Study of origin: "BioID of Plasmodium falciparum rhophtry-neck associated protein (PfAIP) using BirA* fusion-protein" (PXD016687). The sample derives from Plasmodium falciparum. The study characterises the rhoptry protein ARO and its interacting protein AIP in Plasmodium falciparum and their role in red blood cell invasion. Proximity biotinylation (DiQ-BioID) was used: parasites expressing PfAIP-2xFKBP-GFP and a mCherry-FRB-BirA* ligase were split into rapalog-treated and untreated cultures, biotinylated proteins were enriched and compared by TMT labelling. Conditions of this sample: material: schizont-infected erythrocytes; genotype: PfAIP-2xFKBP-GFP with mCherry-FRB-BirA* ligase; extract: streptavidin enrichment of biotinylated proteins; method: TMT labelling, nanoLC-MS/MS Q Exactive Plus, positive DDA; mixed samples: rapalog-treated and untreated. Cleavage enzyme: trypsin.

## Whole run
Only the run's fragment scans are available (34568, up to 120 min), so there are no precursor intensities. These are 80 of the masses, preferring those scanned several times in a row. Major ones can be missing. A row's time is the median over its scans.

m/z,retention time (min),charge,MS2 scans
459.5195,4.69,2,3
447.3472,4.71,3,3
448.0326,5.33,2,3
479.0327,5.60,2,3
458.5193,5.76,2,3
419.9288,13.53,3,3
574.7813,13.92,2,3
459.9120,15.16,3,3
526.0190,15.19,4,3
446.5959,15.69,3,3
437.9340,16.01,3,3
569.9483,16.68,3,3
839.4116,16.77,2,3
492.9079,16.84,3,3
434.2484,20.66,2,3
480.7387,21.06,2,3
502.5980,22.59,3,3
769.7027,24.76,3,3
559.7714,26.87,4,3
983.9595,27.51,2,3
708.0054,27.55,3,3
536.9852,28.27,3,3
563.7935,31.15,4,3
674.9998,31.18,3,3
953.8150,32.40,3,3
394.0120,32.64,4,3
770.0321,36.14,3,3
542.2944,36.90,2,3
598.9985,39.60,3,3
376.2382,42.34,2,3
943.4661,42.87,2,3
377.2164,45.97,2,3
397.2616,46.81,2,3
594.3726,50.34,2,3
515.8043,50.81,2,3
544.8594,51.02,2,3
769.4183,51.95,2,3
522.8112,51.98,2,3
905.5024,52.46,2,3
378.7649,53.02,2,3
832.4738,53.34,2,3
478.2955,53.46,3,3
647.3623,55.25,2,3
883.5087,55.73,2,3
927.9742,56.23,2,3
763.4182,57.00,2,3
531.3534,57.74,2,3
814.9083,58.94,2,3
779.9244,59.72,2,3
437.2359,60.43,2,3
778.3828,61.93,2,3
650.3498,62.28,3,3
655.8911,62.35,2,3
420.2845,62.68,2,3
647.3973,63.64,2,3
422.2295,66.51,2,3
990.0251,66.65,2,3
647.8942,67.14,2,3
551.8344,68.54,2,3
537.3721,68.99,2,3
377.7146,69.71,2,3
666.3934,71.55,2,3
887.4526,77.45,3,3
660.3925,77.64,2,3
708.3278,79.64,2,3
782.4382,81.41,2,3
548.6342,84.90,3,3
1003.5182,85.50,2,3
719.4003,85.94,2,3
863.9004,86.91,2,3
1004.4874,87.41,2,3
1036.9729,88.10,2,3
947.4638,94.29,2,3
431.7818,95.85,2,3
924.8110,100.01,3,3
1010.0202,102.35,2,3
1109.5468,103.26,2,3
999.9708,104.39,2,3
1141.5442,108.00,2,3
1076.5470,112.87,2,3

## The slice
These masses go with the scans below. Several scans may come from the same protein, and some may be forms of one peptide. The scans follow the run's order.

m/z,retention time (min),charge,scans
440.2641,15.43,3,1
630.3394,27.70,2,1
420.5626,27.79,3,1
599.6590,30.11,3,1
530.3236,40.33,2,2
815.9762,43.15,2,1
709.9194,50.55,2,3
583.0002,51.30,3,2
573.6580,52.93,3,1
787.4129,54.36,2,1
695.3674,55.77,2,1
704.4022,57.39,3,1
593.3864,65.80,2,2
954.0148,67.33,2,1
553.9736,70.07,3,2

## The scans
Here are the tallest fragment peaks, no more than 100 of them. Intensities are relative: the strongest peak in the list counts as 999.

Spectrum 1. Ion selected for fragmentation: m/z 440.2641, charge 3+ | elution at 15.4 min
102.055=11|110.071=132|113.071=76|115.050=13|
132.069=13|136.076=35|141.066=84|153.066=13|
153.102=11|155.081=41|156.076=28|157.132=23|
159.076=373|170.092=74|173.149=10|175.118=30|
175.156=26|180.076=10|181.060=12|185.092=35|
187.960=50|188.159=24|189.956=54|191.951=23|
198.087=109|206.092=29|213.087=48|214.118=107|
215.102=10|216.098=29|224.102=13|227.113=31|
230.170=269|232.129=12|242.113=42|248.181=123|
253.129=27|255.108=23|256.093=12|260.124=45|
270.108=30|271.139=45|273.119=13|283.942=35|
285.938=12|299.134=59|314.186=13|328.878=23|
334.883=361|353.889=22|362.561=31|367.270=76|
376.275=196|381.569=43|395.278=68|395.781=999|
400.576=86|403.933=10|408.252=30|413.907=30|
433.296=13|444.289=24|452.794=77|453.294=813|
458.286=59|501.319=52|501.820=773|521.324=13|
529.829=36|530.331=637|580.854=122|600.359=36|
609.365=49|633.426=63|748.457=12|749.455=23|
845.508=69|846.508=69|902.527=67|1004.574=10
Annotation: y1+ (376.28); y2++ (367.27); y3++ (395.78); y4++ (453.29); y5++ (501.82); y6++ (530.33); y6+++ (353.89); y7++ (580.85); y8++ (609.37); b2+ (159.08); b3+ (260.12); y4-H2O++ (444.29); y6-H2O++ (521.32); y8-H2O++ (600.36); b2-H2O+ (141.07); b3-H2O+ (242.11); b4-H2O+ (299.13); a3+ (232.13); internal GP (155.08); internal PD-CO (185.09); internal GTG-H2O (198.09); internal PD (213.09); internal GTG (216.10); internal GPD (270.11); tag ion (230.17)
Suggested sequence: TGTGPDGK[TMT6plex]K[TMT6plex]
Posterior probability: 0.99
Protein: Histone H2B (Q27717)

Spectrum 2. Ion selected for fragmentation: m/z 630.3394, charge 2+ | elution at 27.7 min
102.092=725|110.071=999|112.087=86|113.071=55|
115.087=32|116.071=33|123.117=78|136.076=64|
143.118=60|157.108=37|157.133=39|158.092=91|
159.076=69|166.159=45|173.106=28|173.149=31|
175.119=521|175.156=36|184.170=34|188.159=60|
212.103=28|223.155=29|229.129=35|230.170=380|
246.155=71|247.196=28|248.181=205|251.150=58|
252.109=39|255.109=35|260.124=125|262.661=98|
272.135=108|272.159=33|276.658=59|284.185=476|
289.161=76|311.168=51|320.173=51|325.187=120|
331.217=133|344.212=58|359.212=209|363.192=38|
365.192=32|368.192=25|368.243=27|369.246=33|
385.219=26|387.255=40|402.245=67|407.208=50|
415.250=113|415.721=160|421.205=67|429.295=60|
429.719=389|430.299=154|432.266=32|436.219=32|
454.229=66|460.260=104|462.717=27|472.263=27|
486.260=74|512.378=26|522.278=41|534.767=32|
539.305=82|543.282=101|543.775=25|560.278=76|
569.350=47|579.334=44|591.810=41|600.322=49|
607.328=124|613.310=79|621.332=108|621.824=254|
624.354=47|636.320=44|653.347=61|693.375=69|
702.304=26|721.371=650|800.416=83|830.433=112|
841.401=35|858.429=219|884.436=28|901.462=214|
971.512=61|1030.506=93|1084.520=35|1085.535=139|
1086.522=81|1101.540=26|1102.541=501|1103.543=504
Annotation: y1+ (175.12); y2+ (289.16); y3+ (402.25); y4+ (539.31); y5+ (653.35); y6+ (800.42); y7+ (901.46); b1+ (359.21); b2+ (460.26); b3+ (607.33); b4+ (721.37); b5+ (858.43); b5++ (429.72); b6+ (971.51); b6++ (486.26); b7++ (543.28); y1-H2O+ (157.11); y1-NH3+ (158.09); y2-NH3+ (272.14); y3-NH3+ (385.22); y4-NH3+ (522.28); y5-NH3+ (636.32); y7-NH3+ (884.44); b5-NH3+ (841.40); b5-NH3++ (421.21); b7-NH3++ (534.77); a1+ (331.22); a2+ (432.27); a3+ (579.33); a4+ (693.38); a5+ (830.43); p-H2O++ (621.33); p-NH3++ (621.82); internal HL-CO (223.16); internal HL (251.15); internal NH (252.11); internal NHL (365.19); H immonium (110.07); R-NH3 immonium (112.09); tag ion (230.17)
Suggested sequence: [TMT6plex]-ETFNHLNR
Posterior probability: 0.99
Protein: Putative Rab2 GTPase (rab2, Q9BHT6)

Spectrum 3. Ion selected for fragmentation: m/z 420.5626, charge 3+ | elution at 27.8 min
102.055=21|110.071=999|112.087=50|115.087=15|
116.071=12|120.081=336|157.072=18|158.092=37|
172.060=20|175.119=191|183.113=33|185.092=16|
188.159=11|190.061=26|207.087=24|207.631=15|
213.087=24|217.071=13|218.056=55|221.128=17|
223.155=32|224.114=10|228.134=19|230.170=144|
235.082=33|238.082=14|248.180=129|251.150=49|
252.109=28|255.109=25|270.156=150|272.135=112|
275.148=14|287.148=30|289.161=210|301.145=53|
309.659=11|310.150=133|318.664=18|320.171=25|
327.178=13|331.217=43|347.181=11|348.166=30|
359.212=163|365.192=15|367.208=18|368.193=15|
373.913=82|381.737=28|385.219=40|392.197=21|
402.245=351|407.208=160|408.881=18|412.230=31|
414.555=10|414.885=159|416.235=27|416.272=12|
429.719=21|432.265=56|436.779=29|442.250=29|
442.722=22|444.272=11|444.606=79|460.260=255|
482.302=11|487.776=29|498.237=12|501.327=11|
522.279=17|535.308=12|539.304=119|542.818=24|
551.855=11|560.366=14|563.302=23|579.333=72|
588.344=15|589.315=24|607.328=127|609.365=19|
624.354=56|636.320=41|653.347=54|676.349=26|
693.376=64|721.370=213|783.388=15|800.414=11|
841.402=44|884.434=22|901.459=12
The same neutral mass as scan 2, at another charge and at about the same time. Shared peaks include scan 2's b5++, y1+, y2+, y3+, y4+, y5+, y6+ and y7+.
Annotation: y1+ (175.12); y2+ (289.16); y3+ (402.25); y4+ (539.30); y4++ (270.16); y5+ (653.35); y5++ (327.18); y6+ (800.41); y7+ (901.46); b1+ (359.21); b2+ (460.26); b3+ (607.33); b4+ (721.37); b5++ (429.72); y1-NH3+ (158.09); y2-NH3+ (272.14); y3-NH3+ (385.22); y4-NH3+ (522.28); y5-NH3+ (636.32); y5-NH3++ (318.66); y6-NH3+ (783.39); y6-NH3++ (392.20); y7-NH3+ (884.43); y7-NH3++ (442.72); b2-H2O+ (442.25); b3-H2O+ (589.32); b5-NH3+ (841.40); a1+ (331.22); a2+ (432.27); a3+ (579.33); a4+ (693.38); p-H2O+++ (414.56); p-NH3+++ (414.89); internal HL-CO (223.16); internal NH-CO (224.11); internal LN (228.13); internal HL (251.15); internal NH (252.11); internal NHL (365.19); E immonium (102.06); H immonium (110.07); R-NH3 immonium (112.09); F immonium (120.08); tag ion (230.17)
Suggested sequence: [TMT6plex]-ETFNHLNR
Posterior probability: 0.99
Protein: Putative Rab2 GTPase (rab2, Q9BHT6)

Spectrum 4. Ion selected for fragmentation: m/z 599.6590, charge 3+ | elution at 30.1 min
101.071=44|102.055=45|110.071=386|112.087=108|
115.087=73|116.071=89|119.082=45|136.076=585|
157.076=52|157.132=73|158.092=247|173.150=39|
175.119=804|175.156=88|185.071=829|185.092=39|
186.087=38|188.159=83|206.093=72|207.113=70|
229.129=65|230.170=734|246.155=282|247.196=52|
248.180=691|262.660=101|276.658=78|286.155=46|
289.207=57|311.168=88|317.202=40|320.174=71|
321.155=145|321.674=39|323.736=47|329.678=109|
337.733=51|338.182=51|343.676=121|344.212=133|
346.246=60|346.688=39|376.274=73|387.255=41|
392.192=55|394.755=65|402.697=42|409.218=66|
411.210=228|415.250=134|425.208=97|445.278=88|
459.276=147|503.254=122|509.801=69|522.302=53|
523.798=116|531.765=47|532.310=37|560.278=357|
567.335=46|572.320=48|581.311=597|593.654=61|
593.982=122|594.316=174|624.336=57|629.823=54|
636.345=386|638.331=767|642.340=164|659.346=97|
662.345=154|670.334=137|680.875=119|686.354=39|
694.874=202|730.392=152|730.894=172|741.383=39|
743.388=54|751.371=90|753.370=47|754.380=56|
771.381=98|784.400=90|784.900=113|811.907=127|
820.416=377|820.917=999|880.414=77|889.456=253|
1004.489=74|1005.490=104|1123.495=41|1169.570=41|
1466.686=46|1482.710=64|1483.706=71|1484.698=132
Annotation: y1+ (175.12); y2+ (338.18); y3+ (409.22); y4+ (522.30); y5+ (636.35); y6+ (751.37); y7+ (880.41); y9+ (1123.50); b1+ (317.20); b2++ (337.73); b3++ (394.76); b4++ (459.28); b5++ (523.80); b6++ (581.31); b7++ (638.33); b8++ (694.87); b9++ (730.39); y1-NH3+ (158.09); y2-H2O+ (320.17); y2-NH3+ (321.16); y3-NH3+ (392.19); b7-NH3++ (629.82); b8-NH3++ (686.35); a1+ (289.21); p-H2O+++ (593.65); p-NH3+++ (593.98); E immonium (102.06); R-NH3 immonium (112.09); Y immonium (136.08); tag ion (230.17); p-NH3+++ isotope (594.32); b9++ isotope (730.89)
Suggested sequence: [TMT6plex]-SK[TMT6plex]NEEDNIAYR
Posterior probability: 0.99
Protein: Putative E3 ubiquitin-protein ligase protein PFF1365c (PFF1365c, C6KTB7)

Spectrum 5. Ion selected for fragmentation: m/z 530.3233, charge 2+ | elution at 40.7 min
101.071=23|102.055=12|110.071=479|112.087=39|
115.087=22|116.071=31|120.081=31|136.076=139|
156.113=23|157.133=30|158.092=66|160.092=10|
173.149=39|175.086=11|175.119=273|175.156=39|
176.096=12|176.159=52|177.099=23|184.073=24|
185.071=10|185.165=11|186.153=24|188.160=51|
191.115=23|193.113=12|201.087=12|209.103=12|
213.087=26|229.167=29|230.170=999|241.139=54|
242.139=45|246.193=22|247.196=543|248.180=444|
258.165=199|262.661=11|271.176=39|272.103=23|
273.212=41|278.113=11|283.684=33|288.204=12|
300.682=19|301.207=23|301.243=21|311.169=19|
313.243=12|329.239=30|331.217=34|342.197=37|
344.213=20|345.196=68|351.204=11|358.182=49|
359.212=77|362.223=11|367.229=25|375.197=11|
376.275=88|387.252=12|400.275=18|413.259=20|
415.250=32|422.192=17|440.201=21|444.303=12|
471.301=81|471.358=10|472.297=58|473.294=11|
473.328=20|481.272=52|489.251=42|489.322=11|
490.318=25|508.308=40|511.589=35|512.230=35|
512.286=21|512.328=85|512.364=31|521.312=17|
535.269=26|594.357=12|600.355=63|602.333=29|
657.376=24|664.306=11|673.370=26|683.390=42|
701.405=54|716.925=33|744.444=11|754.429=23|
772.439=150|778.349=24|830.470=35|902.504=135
Annotation: y1+ (175.12); y2+ (288.20); b1+ (359.21); b2+ (472.30); b3+ (600.36); b4+ (701.41); b5+ (772.44); y1-NH3+ (158.09); y2-NH3+ (271.18); b4-H2O+ (683.39); b5-H2O+ (754.43); a1+ (331.22); a2+ (444.30); a5+ (744.44); p-H2O++ (521.31); Q immonium (101.07); E immonium (102.06); R-NH3 immonium (112.09); tag ion (230.17)
Suggested sequence: [TMT6plex]-EIQTAIR
Posterior probability: 0.95
Protein: Histone H2B (Q27717)

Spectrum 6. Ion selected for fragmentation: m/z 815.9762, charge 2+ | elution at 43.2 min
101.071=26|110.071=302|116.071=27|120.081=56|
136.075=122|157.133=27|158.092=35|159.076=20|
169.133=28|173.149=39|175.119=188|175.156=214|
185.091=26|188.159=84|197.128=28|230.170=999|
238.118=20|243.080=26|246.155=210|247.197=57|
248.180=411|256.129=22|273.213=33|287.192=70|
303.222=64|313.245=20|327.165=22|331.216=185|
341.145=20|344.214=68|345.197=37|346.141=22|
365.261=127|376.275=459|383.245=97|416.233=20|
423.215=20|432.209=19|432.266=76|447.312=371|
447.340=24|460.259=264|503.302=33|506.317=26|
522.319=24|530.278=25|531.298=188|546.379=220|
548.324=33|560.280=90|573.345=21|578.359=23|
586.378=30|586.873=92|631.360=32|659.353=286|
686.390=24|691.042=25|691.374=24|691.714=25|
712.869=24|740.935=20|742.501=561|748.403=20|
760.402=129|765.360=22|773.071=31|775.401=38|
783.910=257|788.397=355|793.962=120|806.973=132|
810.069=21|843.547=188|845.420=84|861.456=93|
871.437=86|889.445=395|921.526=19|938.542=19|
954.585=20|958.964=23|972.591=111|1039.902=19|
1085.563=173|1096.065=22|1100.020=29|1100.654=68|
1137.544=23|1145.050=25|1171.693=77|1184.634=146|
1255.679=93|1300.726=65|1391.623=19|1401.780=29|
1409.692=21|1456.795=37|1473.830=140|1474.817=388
Annotation: y1+ (376.28); y2+ (447.31); y3+ (546.38); y5+ (742.50); y6+ (843.55); y7+ (972.59); y8+ (1100.65); y9+ (1171.69); y10+ (1300.73); b1+ (331.22); b2+ (460.26); b3+ (531.30); b4+ (659.35); b5+ (788.40); b6+ (889.45); b8+ (1085.56); b9+ (1184.63); b10+ (1255.68); y7-H2O+ (954.59); b6-H2O+ (871.44); a1+ (303.22); a2+ (432.27); a3+ (503.30); a4+ (631.36); a5+ (760.40); a6+ (861.46); p-H2O++ (806.97); internal PV-CO (169.13); internal PV (197.13); Q immonium (101.07); tag ion (230.17)
Suggested sequence: [TMT6plex]-TEAQETPVVAK[TMT6plex]
Posterior probability: 0.99
Protein: RING-type E3 ubiquitin transferase (PF3D7_0314700, O97260)

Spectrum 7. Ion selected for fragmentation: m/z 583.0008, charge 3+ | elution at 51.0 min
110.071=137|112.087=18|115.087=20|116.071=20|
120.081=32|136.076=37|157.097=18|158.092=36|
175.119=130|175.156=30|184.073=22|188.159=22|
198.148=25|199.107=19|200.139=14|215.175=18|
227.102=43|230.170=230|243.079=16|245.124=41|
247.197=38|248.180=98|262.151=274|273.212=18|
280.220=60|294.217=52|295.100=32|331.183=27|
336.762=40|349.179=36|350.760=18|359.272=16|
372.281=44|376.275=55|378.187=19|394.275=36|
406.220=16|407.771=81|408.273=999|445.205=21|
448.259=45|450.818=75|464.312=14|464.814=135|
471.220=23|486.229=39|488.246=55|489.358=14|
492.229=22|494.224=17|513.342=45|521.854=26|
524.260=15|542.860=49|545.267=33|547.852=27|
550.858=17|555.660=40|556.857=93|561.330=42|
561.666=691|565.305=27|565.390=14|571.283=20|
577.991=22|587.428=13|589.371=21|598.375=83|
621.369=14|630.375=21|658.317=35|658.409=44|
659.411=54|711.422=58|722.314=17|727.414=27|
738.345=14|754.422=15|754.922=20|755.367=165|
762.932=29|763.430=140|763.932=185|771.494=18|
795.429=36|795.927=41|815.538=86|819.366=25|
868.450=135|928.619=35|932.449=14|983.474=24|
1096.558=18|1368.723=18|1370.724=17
Annotation: y1+ (175.12); y2+ (262.15); y4+ (488.25); y6+ (722.31); y7+ (819.37); y8+ (932.45); b1+ (587.43); b1++ (294.22); b2++ (350.76); b3+ (815.54); b3++ (408.27); b4+ (928.62); b4++ (464.81); b5++ (513.34); b6++ (556.86); b7++ (630.38); y1-NH3+ (158.09); y2-NH3+ (245.12); y4-NH3+ (471.22); y5-CH4SO+ (571.28); y6-CH4SO+ (658.32); y7-CH4SO+ (755.37); y8-CH4SO+ (868.45); y9-CH4SO+ (983.47); y10-CH4SO+ (1096.56); b6-H2O++ (547.85); b7-H2O++ (621.37); p-CH4SO+++ (561.67); R-NH3 immonium (112.09); tag ion (230.17)
Suggested sequence: [TMT6plex]-K[TMT6plex]LDIPSM[Oxidation]PESR
Posterior probability: 0.99
Protein: Putative Rab2 GTPase (rab2, Q9BHT6)

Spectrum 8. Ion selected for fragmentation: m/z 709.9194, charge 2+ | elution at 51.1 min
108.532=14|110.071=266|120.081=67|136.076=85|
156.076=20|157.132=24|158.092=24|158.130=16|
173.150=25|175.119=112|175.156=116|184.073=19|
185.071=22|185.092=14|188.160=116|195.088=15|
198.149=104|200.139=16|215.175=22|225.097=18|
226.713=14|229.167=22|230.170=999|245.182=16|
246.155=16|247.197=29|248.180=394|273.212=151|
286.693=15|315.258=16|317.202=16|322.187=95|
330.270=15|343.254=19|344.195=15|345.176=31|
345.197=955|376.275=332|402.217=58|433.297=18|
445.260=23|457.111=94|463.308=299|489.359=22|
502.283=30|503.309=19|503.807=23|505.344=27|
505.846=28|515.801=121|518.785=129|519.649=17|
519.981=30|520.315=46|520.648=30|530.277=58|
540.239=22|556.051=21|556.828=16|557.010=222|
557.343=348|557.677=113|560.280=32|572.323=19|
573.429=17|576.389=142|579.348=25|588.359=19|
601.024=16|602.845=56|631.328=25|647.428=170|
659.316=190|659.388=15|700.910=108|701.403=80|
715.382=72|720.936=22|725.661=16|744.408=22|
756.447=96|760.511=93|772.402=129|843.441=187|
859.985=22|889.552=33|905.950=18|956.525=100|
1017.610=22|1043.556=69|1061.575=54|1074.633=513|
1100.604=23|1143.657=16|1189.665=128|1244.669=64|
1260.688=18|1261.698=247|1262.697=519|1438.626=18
Annotation: y1+ (376.28); y2+ (463.31); y3+ (576.39); y4+ (647.43); y5+ (760.51); y6+ (889.55); y7+ (1017.61); y8+ (1074.63); b1+ (345.20); b2+ (402.22); b3+ (530.28); b4+ (659.32); b5+ (772.40); b6+ (843.44); b7+ (956.53); b8+ (1043.56); a1+ (317.20); a3+ (502.28); a4+ (631.33); a5+ (744.41); p-H2O++ (700.91); p-NH3++ (701.40); tag ion (230.17)
Suggested sequence: [TMT6plex]-N[Deamidated]GQEIAISK[TMT6plex]
Posterior probability: 0.99
Protein: RING-type E3 ubiquitin transferase (PF3D7_0314700, O97260)

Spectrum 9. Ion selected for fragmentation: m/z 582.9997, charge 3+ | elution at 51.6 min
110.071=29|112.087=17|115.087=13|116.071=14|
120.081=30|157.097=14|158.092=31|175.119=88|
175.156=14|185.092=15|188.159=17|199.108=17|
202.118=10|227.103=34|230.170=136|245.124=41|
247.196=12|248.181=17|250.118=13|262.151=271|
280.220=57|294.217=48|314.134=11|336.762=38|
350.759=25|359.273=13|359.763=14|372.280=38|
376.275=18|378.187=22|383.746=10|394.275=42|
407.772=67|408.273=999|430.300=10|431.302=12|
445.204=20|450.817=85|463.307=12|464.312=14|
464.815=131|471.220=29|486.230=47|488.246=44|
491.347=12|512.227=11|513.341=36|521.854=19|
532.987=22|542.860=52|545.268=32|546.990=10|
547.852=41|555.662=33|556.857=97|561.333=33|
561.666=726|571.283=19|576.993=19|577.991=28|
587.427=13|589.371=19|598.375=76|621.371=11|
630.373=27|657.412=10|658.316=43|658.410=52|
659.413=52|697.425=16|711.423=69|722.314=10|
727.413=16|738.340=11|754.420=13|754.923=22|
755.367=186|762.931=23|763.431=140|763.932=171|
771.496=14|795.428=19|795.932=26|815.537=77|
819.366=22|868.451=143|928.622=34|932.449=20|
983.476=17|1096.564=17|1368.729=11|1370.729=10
Same precursor as scan 7. The peaks in common include that scan's b6++, b7++, y1+, y2+, y4+, y6+, y7+ and y8+.
Annotation: y1+ (175.12); y2+ (262.15); y4+ (488.25); y6+ (722.31); y7+ (819.37); y8+ (932.45); b1+ (587.43); b1++ (294.22); b2++ (350.76); b3+ (815.54); b3++ (408.27); b4+ (928.62); b4++ (464.82); b5++ (513.34); b6++ (556.86); b7++ (630.37); y1-NH3+ (158.09); y2-NH3+ (245.12); y4-NH3+ (471.22); y5-CH4SO+ (571.28); y6-CH4SO+ (658.32); y7-CH4SO+ (755.37); y8-CH4SO+ (868.45); y9-CH4SO+ (983.48); y10-CH4SO+ (1096.56); b6-H2O++ (547.85); b7-H2O++ (621.37); p-CH4SO+++ (561.67); p-H2O+++ (576.99); internal PS-CO (157.10); internal PS (185.09); internal PE-CO (199.11); internal PE (227.10); internal PES (314.13); R-NH3 immonium (112.09); tag ion (230.17)
Suggested sequence: [TMT6plex]-K[TMT6plex]LDIPSM[Oxidation]PESR
Posterior probability: 0.99
Protein: Putative Rab2 GTPase (rab2, Q9BHT6)

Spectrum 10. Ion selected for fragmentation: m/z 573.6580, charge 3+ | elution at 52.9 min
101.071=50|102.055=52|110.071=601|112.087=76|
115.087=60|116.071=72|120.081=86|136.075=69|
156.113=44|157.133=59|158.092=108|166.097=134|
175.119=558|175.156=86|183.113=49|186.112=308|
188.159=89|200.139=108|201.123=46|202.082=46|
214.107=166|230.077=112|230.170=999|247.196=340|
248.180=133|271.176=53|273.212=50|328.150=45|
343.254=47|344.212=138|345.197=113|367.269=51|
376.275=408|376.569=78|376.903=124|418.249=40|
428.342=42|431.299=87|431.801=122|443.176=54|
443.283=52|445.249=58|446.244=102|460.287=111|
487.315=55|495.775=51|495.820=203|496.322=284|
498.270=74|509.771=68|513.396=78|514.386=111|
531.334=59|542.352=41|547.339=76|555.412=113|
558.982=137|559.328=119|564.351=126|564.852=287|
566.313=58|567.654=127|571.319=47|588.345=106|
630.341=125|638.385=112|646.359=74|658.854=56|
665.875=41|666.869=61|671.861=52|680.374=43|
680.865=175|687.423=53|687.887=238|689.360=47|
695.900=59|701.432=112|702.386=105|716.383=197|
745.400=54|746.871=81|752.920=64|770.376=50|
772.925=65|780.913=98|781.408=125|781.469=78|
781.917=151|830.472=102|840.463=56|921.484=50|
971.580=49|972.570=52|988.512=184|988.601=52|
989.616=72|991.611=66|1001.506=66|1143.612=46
Annotation: y1+ (175.12); y4+ (460.29); y5+ (588.35); y6+ (701.43); y7+ (830.47); y12++ (687.89); b1+ (345.20); b2+ (446.24); b3+ (559.33); b4+ (646.36); b6++ (445.25); b7++ (509.77); b8++ (566.31); b9++ (630.34); b10++ (680.87); b11++ (716.38); b12++ (772.93); y1-NH3+ (158.09); y2-NH3+ (271.18); y5-NH3+ (571.32); y10-NH3+ (1143.61); b7-NH3+ (1001.51); b10-H2O++ (671.86); a2+ (418.25); a3+ (531.33); p-H2O+++ (567.65); Q immonium (101.07); E immonium (102.06); R-NH3 immonium (112.09); tag ion (230.17)
Suggested sequence: [TMT6plex]-DTLSSREIQTAIR
Posterior probability: 0.99
Protein: Histone H2B (Q27717)

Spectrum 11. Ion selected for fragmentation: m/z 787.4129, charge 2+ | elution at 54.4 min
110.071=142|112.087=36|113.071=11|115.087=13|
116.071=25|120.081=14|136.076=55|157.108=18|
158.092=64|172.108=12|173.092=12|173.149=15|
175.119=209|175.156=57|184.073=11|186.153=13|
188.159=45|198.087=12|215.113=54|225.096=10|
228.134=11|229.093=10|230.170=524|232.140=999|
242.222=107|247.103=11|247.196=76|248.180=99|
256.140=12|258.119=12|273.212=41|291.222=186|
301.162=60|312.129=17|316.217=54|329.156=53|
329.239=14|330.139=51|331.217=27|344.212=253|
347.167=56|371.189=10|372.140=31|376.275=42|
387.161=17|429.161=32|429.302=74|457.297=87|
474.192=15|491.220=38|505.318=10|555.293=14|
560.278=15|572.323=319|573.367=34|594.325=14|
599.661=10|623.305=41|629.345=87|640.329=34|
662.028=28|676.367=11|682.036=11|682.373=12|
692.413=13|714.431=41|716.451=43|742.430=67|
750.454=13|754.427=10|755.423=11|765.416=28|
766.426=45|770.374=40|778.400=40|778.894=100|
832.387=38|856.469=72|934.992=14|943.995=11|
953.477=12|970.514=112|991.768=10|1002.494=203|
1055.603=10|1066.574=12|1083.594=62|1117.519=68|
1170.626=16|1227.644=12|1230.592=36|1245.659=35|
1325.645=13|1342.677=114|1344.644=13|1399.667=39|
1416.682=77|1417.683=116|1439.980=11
Annotation: y1+ (175.12); y2+ (232.14); y3+ (347.17); y5+ (491.22); y8+ (832.39); y10+ (1002.49); y11+ (1117.52); b1+ (344.21); b2+ (457.30); b3+ (572.32); b4+ (629.35); b5+ (742.43); b6+ (856.47); b7+ (970.51); b8+ (1083.59); b9+ (1170.63); b10+ (1227.64); b11+ (1342.68); y1-H2O+ (157.11); y1-NH3+ (158.09); y2-NH3+ (215.11); y3-H2O+ (329.16); y3-NH3+ (330.14); y4-NH3+ (387.16); y5-NH3+ (474.19); b3-NH3+ (555.29); b8-NH3+ (1066.57); b11-NH3+ (1325.65); a1+ (316.22); a2+ (429.30); a5+ (714.43); a8+ (1055.60); p-H2O++ (778.40); p-NH3++ (778.89); internal LN (228.13); internal NN (229.09); R-NH3 immonium (112.09); tag ion (230.17)
Suggested sequence: [TMT6plex]-NIDGLNNISGN[Deamidated]GR
Posterior probability: 0.99
Protein: Putative E3 ubiquitin-protein ligase protein PFF1365c (PFF1365c, C6KTB7)

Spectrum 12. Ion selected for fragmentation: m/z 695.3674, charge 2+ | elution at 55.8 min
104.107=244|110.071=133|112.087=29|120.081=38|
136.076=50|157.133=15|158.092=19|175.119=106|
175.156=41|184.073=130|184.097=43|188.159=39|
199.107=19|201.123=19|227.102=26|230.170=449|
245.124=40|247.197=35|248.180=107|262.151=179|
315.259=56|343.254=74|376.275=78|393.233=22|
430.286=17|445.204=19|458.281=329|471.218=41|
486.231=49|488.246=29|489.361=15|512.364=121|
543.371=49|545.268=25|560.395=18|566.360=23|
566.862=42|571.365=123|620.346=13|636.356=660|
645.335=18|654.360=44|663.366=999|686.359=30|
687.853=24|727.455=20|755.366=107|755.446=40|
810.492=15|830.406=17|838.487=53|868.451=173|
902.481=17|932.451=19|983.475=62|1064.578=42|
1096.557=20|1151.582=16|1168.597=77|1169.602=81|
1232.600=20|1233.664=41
Relative to scan 9, the neutral mass is about 357.26 Da lighter. Recurring here: that scan's y1+, y2+, y4+ and y8+. Shifted by that mass: scan 9's b3+ to 458.28 (b2+ here), b4+ to 571.37 (b3+ here).
Annotation: y1+ (175.12); y2+ (262.15); y4+ (488.25); y8+ (932.45); b1+ (343.25); b2+ (458.28); b3+ (571.37); b5+ (755.45); b6+ (902.48); y1-NH3+ (158.09); y2-NH3+ (245.12); y4-NH3+ (471.22); y7-CH4SO+ (755.37); y8-CH4SO+ (868.45); y9-CH4SO+ (983.48); b6-CH4SO+ (838.49); b8-CH4SO+ (1064.58); a1+ (315.26); a2+ (430.29); a3+ (543.37); a5+ (727.46); p-CH4SO++ (663.37); p-H2O++ (686.36); R-NH3 immonium (112.09); tag ion (230.17)
Suggested sequence: [TMT6plex]-LDIPSM[Oxidation]PESR
Posterior probability: 0.99
Protein: Putative Rab2 GTPase (rab2, Q9BHT6)

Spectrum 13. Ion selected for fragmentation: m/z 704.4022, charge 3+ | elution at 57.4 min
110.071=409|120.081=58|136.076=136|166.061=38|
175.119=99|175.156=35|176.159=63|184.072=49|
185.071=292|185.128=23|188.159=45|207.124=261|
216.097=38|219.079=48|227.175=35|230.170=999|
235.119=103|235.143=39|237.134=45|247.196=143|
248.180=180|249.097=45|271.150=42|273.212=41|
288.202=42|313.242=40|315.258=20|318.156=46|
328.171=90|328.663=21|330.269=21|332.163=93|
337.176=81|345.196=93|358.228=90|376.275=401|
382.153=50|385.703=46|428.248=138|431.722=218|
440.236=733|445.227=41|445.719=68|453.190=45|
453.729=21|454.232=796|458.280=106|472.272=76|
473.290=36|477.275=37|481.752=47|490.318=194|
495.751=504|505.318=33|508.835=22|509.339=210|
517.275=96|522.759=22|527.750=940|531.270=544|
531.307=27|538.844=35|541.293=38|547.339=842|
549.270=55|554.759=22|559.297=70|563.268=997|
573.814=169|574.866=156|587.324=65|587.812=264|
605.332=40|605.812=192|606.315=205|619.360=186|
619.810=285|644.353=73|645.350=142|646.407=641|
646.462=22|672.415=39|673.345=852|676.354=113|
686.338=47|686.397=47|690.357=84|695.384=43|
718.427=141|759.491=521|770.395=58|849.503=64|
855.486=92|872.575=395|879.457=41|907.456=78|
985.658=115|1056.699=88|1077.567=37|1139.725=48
Annotation: y1+ (376.28); y2+ (490.32); y3+ (547.34); y4+ (646.41); y5+ (759.49); y6+ (872.58); y7+ (985.66); y8+ (1056.70); b1+ (358.23); b2+ (472.27); b3+ (559.30); b4+ (673.35); b5+ (770.40); b6+ (907.46); b6++ (454.23); b7++ (527.75); b8++ (563.27); b9++ (619.81); b10++ (676.35); y2-NH3+ (473.29); y9-CH4SO+ (1139.73); b3-H2O+ (541.29); b6-H2O++ (445.23); b6-NH3++ (445.72); b8-NH3++ (554.76); a3+ (531.31); a4+ (645.35); a6+ (879.46); internal AI (185.13); internal PH-CO (207.12); internal M[Oxidation]A (219.08); internal II (227.18); internal PH (235.12); internal M[Oxidation]AI (332.16); internal PHM[Oxidation] (382.15); internal PHM[Oxidation]A (453.19); H immonium (110.07); tag ion (230.17)
Suggested sequence: [TMT6plex]-QNSNPHM[Oxidation]AIILVGNK[TMT6plex] at M+1
Posterior probability: 0.99
Protein: Putative Rab2 GTPase (rab2, Q9BHT6)

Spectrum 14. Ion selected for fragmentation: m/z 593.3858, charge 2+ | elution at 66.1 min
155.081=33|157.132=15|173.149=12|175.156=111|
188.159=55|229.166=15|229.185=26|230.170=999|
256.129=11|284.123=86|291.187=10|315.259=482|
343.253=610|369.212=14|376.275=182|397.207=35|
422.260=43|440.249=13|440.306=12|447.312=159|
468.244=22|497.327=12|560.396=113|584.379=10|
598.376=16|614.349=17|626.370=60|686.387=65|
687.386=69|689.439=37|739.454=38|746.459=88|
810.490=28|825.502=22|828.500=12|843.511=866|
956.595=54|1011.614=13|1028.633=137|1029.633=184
Annotation: y1+ (376.28); y2+ (447.31); y3+ (560.40); y4+ (689.44); y5+ (746.46); y6+ (843.51); y6++ (422.26); b1+ (343.25); b2+ (440.31); b3+ (497.33); b4+ (626.37); b5+ (739.45); b6+ (810.49); y6-H2O+ (825.50); a1+ (315.26); a4+ (598.38); p-H2O++ (584.38); internal PG (155.08); internal PGE (284.12); internal PGEL (397.21); internal PGELA (468.24); tag ion (230.17)
Suggested sequence: [TMT6plex]-LPGELAK[TMT6plex]
Posterior probability: 0.99
Protein: Histone H2B (Q27717)

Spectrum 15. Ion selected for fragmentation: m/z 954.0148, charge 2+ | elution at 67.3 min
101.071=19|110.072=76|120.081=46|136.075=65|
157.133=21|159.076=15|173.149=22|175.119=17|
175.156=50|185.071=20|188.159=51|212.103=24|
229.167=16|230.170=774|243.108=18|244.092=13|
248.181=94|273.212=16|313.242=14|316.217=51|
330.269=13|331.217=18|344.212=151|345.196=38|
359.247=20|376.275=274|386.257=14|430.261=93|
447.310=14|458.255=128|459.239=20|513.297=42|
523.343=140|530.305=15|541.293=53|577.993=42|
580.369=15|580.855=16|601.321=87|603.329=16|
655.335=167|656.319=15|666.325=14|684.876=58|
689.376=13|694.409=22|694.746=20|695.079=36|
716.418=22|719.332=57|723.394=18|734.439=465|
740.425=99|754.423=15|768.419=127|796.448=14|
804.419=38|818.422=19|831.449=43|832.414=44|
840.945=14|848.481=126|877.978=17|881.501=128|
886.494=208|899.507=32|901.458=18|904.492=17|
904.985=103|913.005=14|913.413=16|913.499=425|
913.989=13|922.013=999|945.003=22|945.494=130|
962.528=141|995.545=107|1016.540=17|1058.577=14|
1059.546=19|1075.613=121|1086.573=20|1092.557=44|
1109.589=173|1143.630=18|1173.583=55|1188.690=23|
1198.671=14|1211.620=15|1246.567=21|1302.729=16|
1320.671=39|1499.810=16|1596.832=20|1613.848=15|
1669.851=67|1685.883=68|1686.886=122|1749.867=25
Annotation: y1+ (376.28); y2+ (523.34); y4+ (734.44); y5+ (848.48); y6+ (962.53); y7+ (1075.61); y8+ (1188.69); y9+ (1302.73); b1+ (344.21); b2+ (458.26); b4+ (719.33); b5+ (832.41); b6+ (945.49); b7+ (1059.55); b8+ (1173.58); y1-NH3+ (359.25); y5-NH3+ (831.45); y7-NH3+ (1058.58); y11-CH4SO+ (1499.81); b3-CH4SO+ (541.29); b4-CH4SO+ (655.34); b5-CH4SO+ (768.42); b6-CH4SO+ (881.50); b7-CH4SO+ (995.55); b8-CH4SO+ (1109.59); a1+ (316.22); a2+ (430.26); a5+ (804.42); p-CH4SO++ (922.01); p-H2O++ (945.00); F immonium (120.08); tag ion (230.17)
Suggested sequence: [TMT6plex]-NNM[Oxidation]NILNNPNFK[TMT6plex]
Posterior probability: 0.99
Protein: Putative E3 ubiquitin-protein ligase protein PFF1365c (PFF1365c, C6KTB7)

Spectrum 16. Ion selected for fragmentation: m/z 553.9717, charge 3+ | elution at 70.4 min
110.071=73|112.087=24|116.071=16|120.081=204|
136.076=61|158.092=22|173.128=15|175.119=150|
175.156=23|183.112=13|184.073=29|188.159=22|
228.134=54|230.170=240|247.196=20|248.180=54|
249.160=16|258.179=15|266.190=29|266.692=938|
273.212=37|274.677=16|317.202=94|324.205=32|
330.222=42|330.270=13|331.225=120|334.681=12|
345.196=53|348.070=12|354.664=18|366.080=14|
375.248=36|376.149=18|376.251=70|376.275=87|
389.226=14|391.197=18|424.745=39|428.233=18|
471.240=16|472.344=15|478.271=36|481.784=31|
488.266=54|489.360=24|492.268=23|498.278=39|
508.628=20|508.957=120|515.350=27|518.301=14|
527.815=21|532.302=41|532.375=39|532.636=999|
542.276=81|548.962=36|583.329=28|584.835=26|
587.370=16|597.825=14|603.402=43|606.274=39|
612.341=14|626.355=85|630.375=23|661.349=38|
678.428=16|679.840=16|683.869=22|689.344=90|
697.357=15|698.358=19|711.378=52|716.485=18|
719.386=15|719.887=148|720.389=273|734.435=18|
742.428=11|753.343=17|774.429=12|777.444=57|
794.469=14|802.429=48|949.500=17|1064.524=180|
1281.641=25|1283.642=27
Annotation: y1+ (175.12); y2+ (532.38); y2++ (266.69); y3++ (324.21); y4+ (794.47); y6++ (527.82); y7++ (584.84); b1+ (345.20); b3+ (606.27); b4+ (753.34); y1-NH3+ (158.09); y2-NH3+ (515.35); y2-NH3++ (258.18); y3-NH3+ (630.38); y4-NH3+ (777.44); y4-NH3++ (389.23); b2-CH4SO+ (428.23); b3-CH4SO+ (542.28); b4-CH4SO+ (689.34); b5-CH4SO+ (802.43); b6-CH4SO+ (949.50); b7-CH4SO+ (1064.52); a1+ (317.20); p-CH4SO+++ (532.64); R-NH3 immonium (112.09); F immonium (120.08); tag ion (230.17)
Suggested sequence: [TMT6plex]-DM[Oxidation]NFLFDK[TMT6plex]R
Posterior probability: 0.99
Protein: Putative E3 ubiquitin-protein ligase protein PFF1365c (PFF1365c, C6KTB7)

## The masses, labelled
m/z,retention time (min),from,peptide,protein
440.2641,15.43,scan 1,TGTGPDGK[TMT6plex]K[TMT6plex],Histone H2B (Q27717)
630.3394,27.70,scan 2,[TMT6plex]-ETFNHLNR,rab2
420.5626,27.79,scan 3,[TMT6plex]-ETFNHLNR,rab2
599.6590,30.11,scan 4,[TMT6plex]-SK[TMT6plex]NEEDNIAYR,PFF1365c
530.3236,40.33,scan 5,[TMT6plex]-EIQTAIR,Histone H2B (Q27717)
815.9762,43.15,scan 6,[TMT6plex]-TEAQETPVVAK[TMT6plex],RING-type E3 ubiquitin transferase (O97260)
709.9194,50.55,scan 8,[TMT6plex]-N[Deamidated]GQEIAISK[TMT6plex],RING-type E3 ubiquitin transferase (O97260)
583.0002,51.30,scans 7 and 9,[TMT6plex]-K[TMT6plex]LDIPSM[Oxidation]PESR,rab2
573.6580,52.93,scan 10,[TMT6plex]-DTLSSREIQTAIR,Histone H2B (Q27717)
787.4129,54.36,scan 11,[TMT6plex]-NIDGLNNISGN[Deamidated]GR,PFF1365c
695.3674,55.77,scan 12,[TMT6plex]-LDIPSM[Oxidation]PESR,rab2
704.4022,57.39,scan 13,[TMT6plex]-QNSNPHM[Oxidation]AIILVGNK[TMT6plex] at M+1,rab2
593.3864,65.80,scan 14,[TMT6plex]-LPGELAK[TMT6plex],Histone H2B (Q27717)
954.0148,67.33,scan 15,[TMT6plex]-NNM[Oxidation]NILNNPNFK[TMT6plex],PFF1365c
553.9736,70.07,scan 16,[TMT6plex]-DM[Oxidation]NFLFDK[TMT6plex]R,PFF1365c

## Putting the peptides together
- Scans 1, 5, 10 and 14: 4 peptides of Histone H2B (Q27717). These scans cover residues 12-20, 80-92 and 95-101 of its 117 residues.
- Scans 2, 3, 7, 9, 12 and 13: 4 peptides of Putative Rab2 GTPase (rab2, Q9BHT6). These scans cover residues 93-100, 107-121 and 197-207 of its 213 residues.
- Scans 4, 11, 15 and 16: 4 peptides of Putative E3 ubiquitin-protein ligase protein PFF1365c (PFF1365c, C6KTB7). These scans cover residues 4576-4587, 5133-5141, 6559-6569 and 8933-8945 of its 10287 residues.
- Scans 6 and 8: 2 peptides of RING-type E3 ubiquitin transferase (PF3D7_0314700, O97260). These scans cover residues 11-21 and 46-54 of its 1181 residues.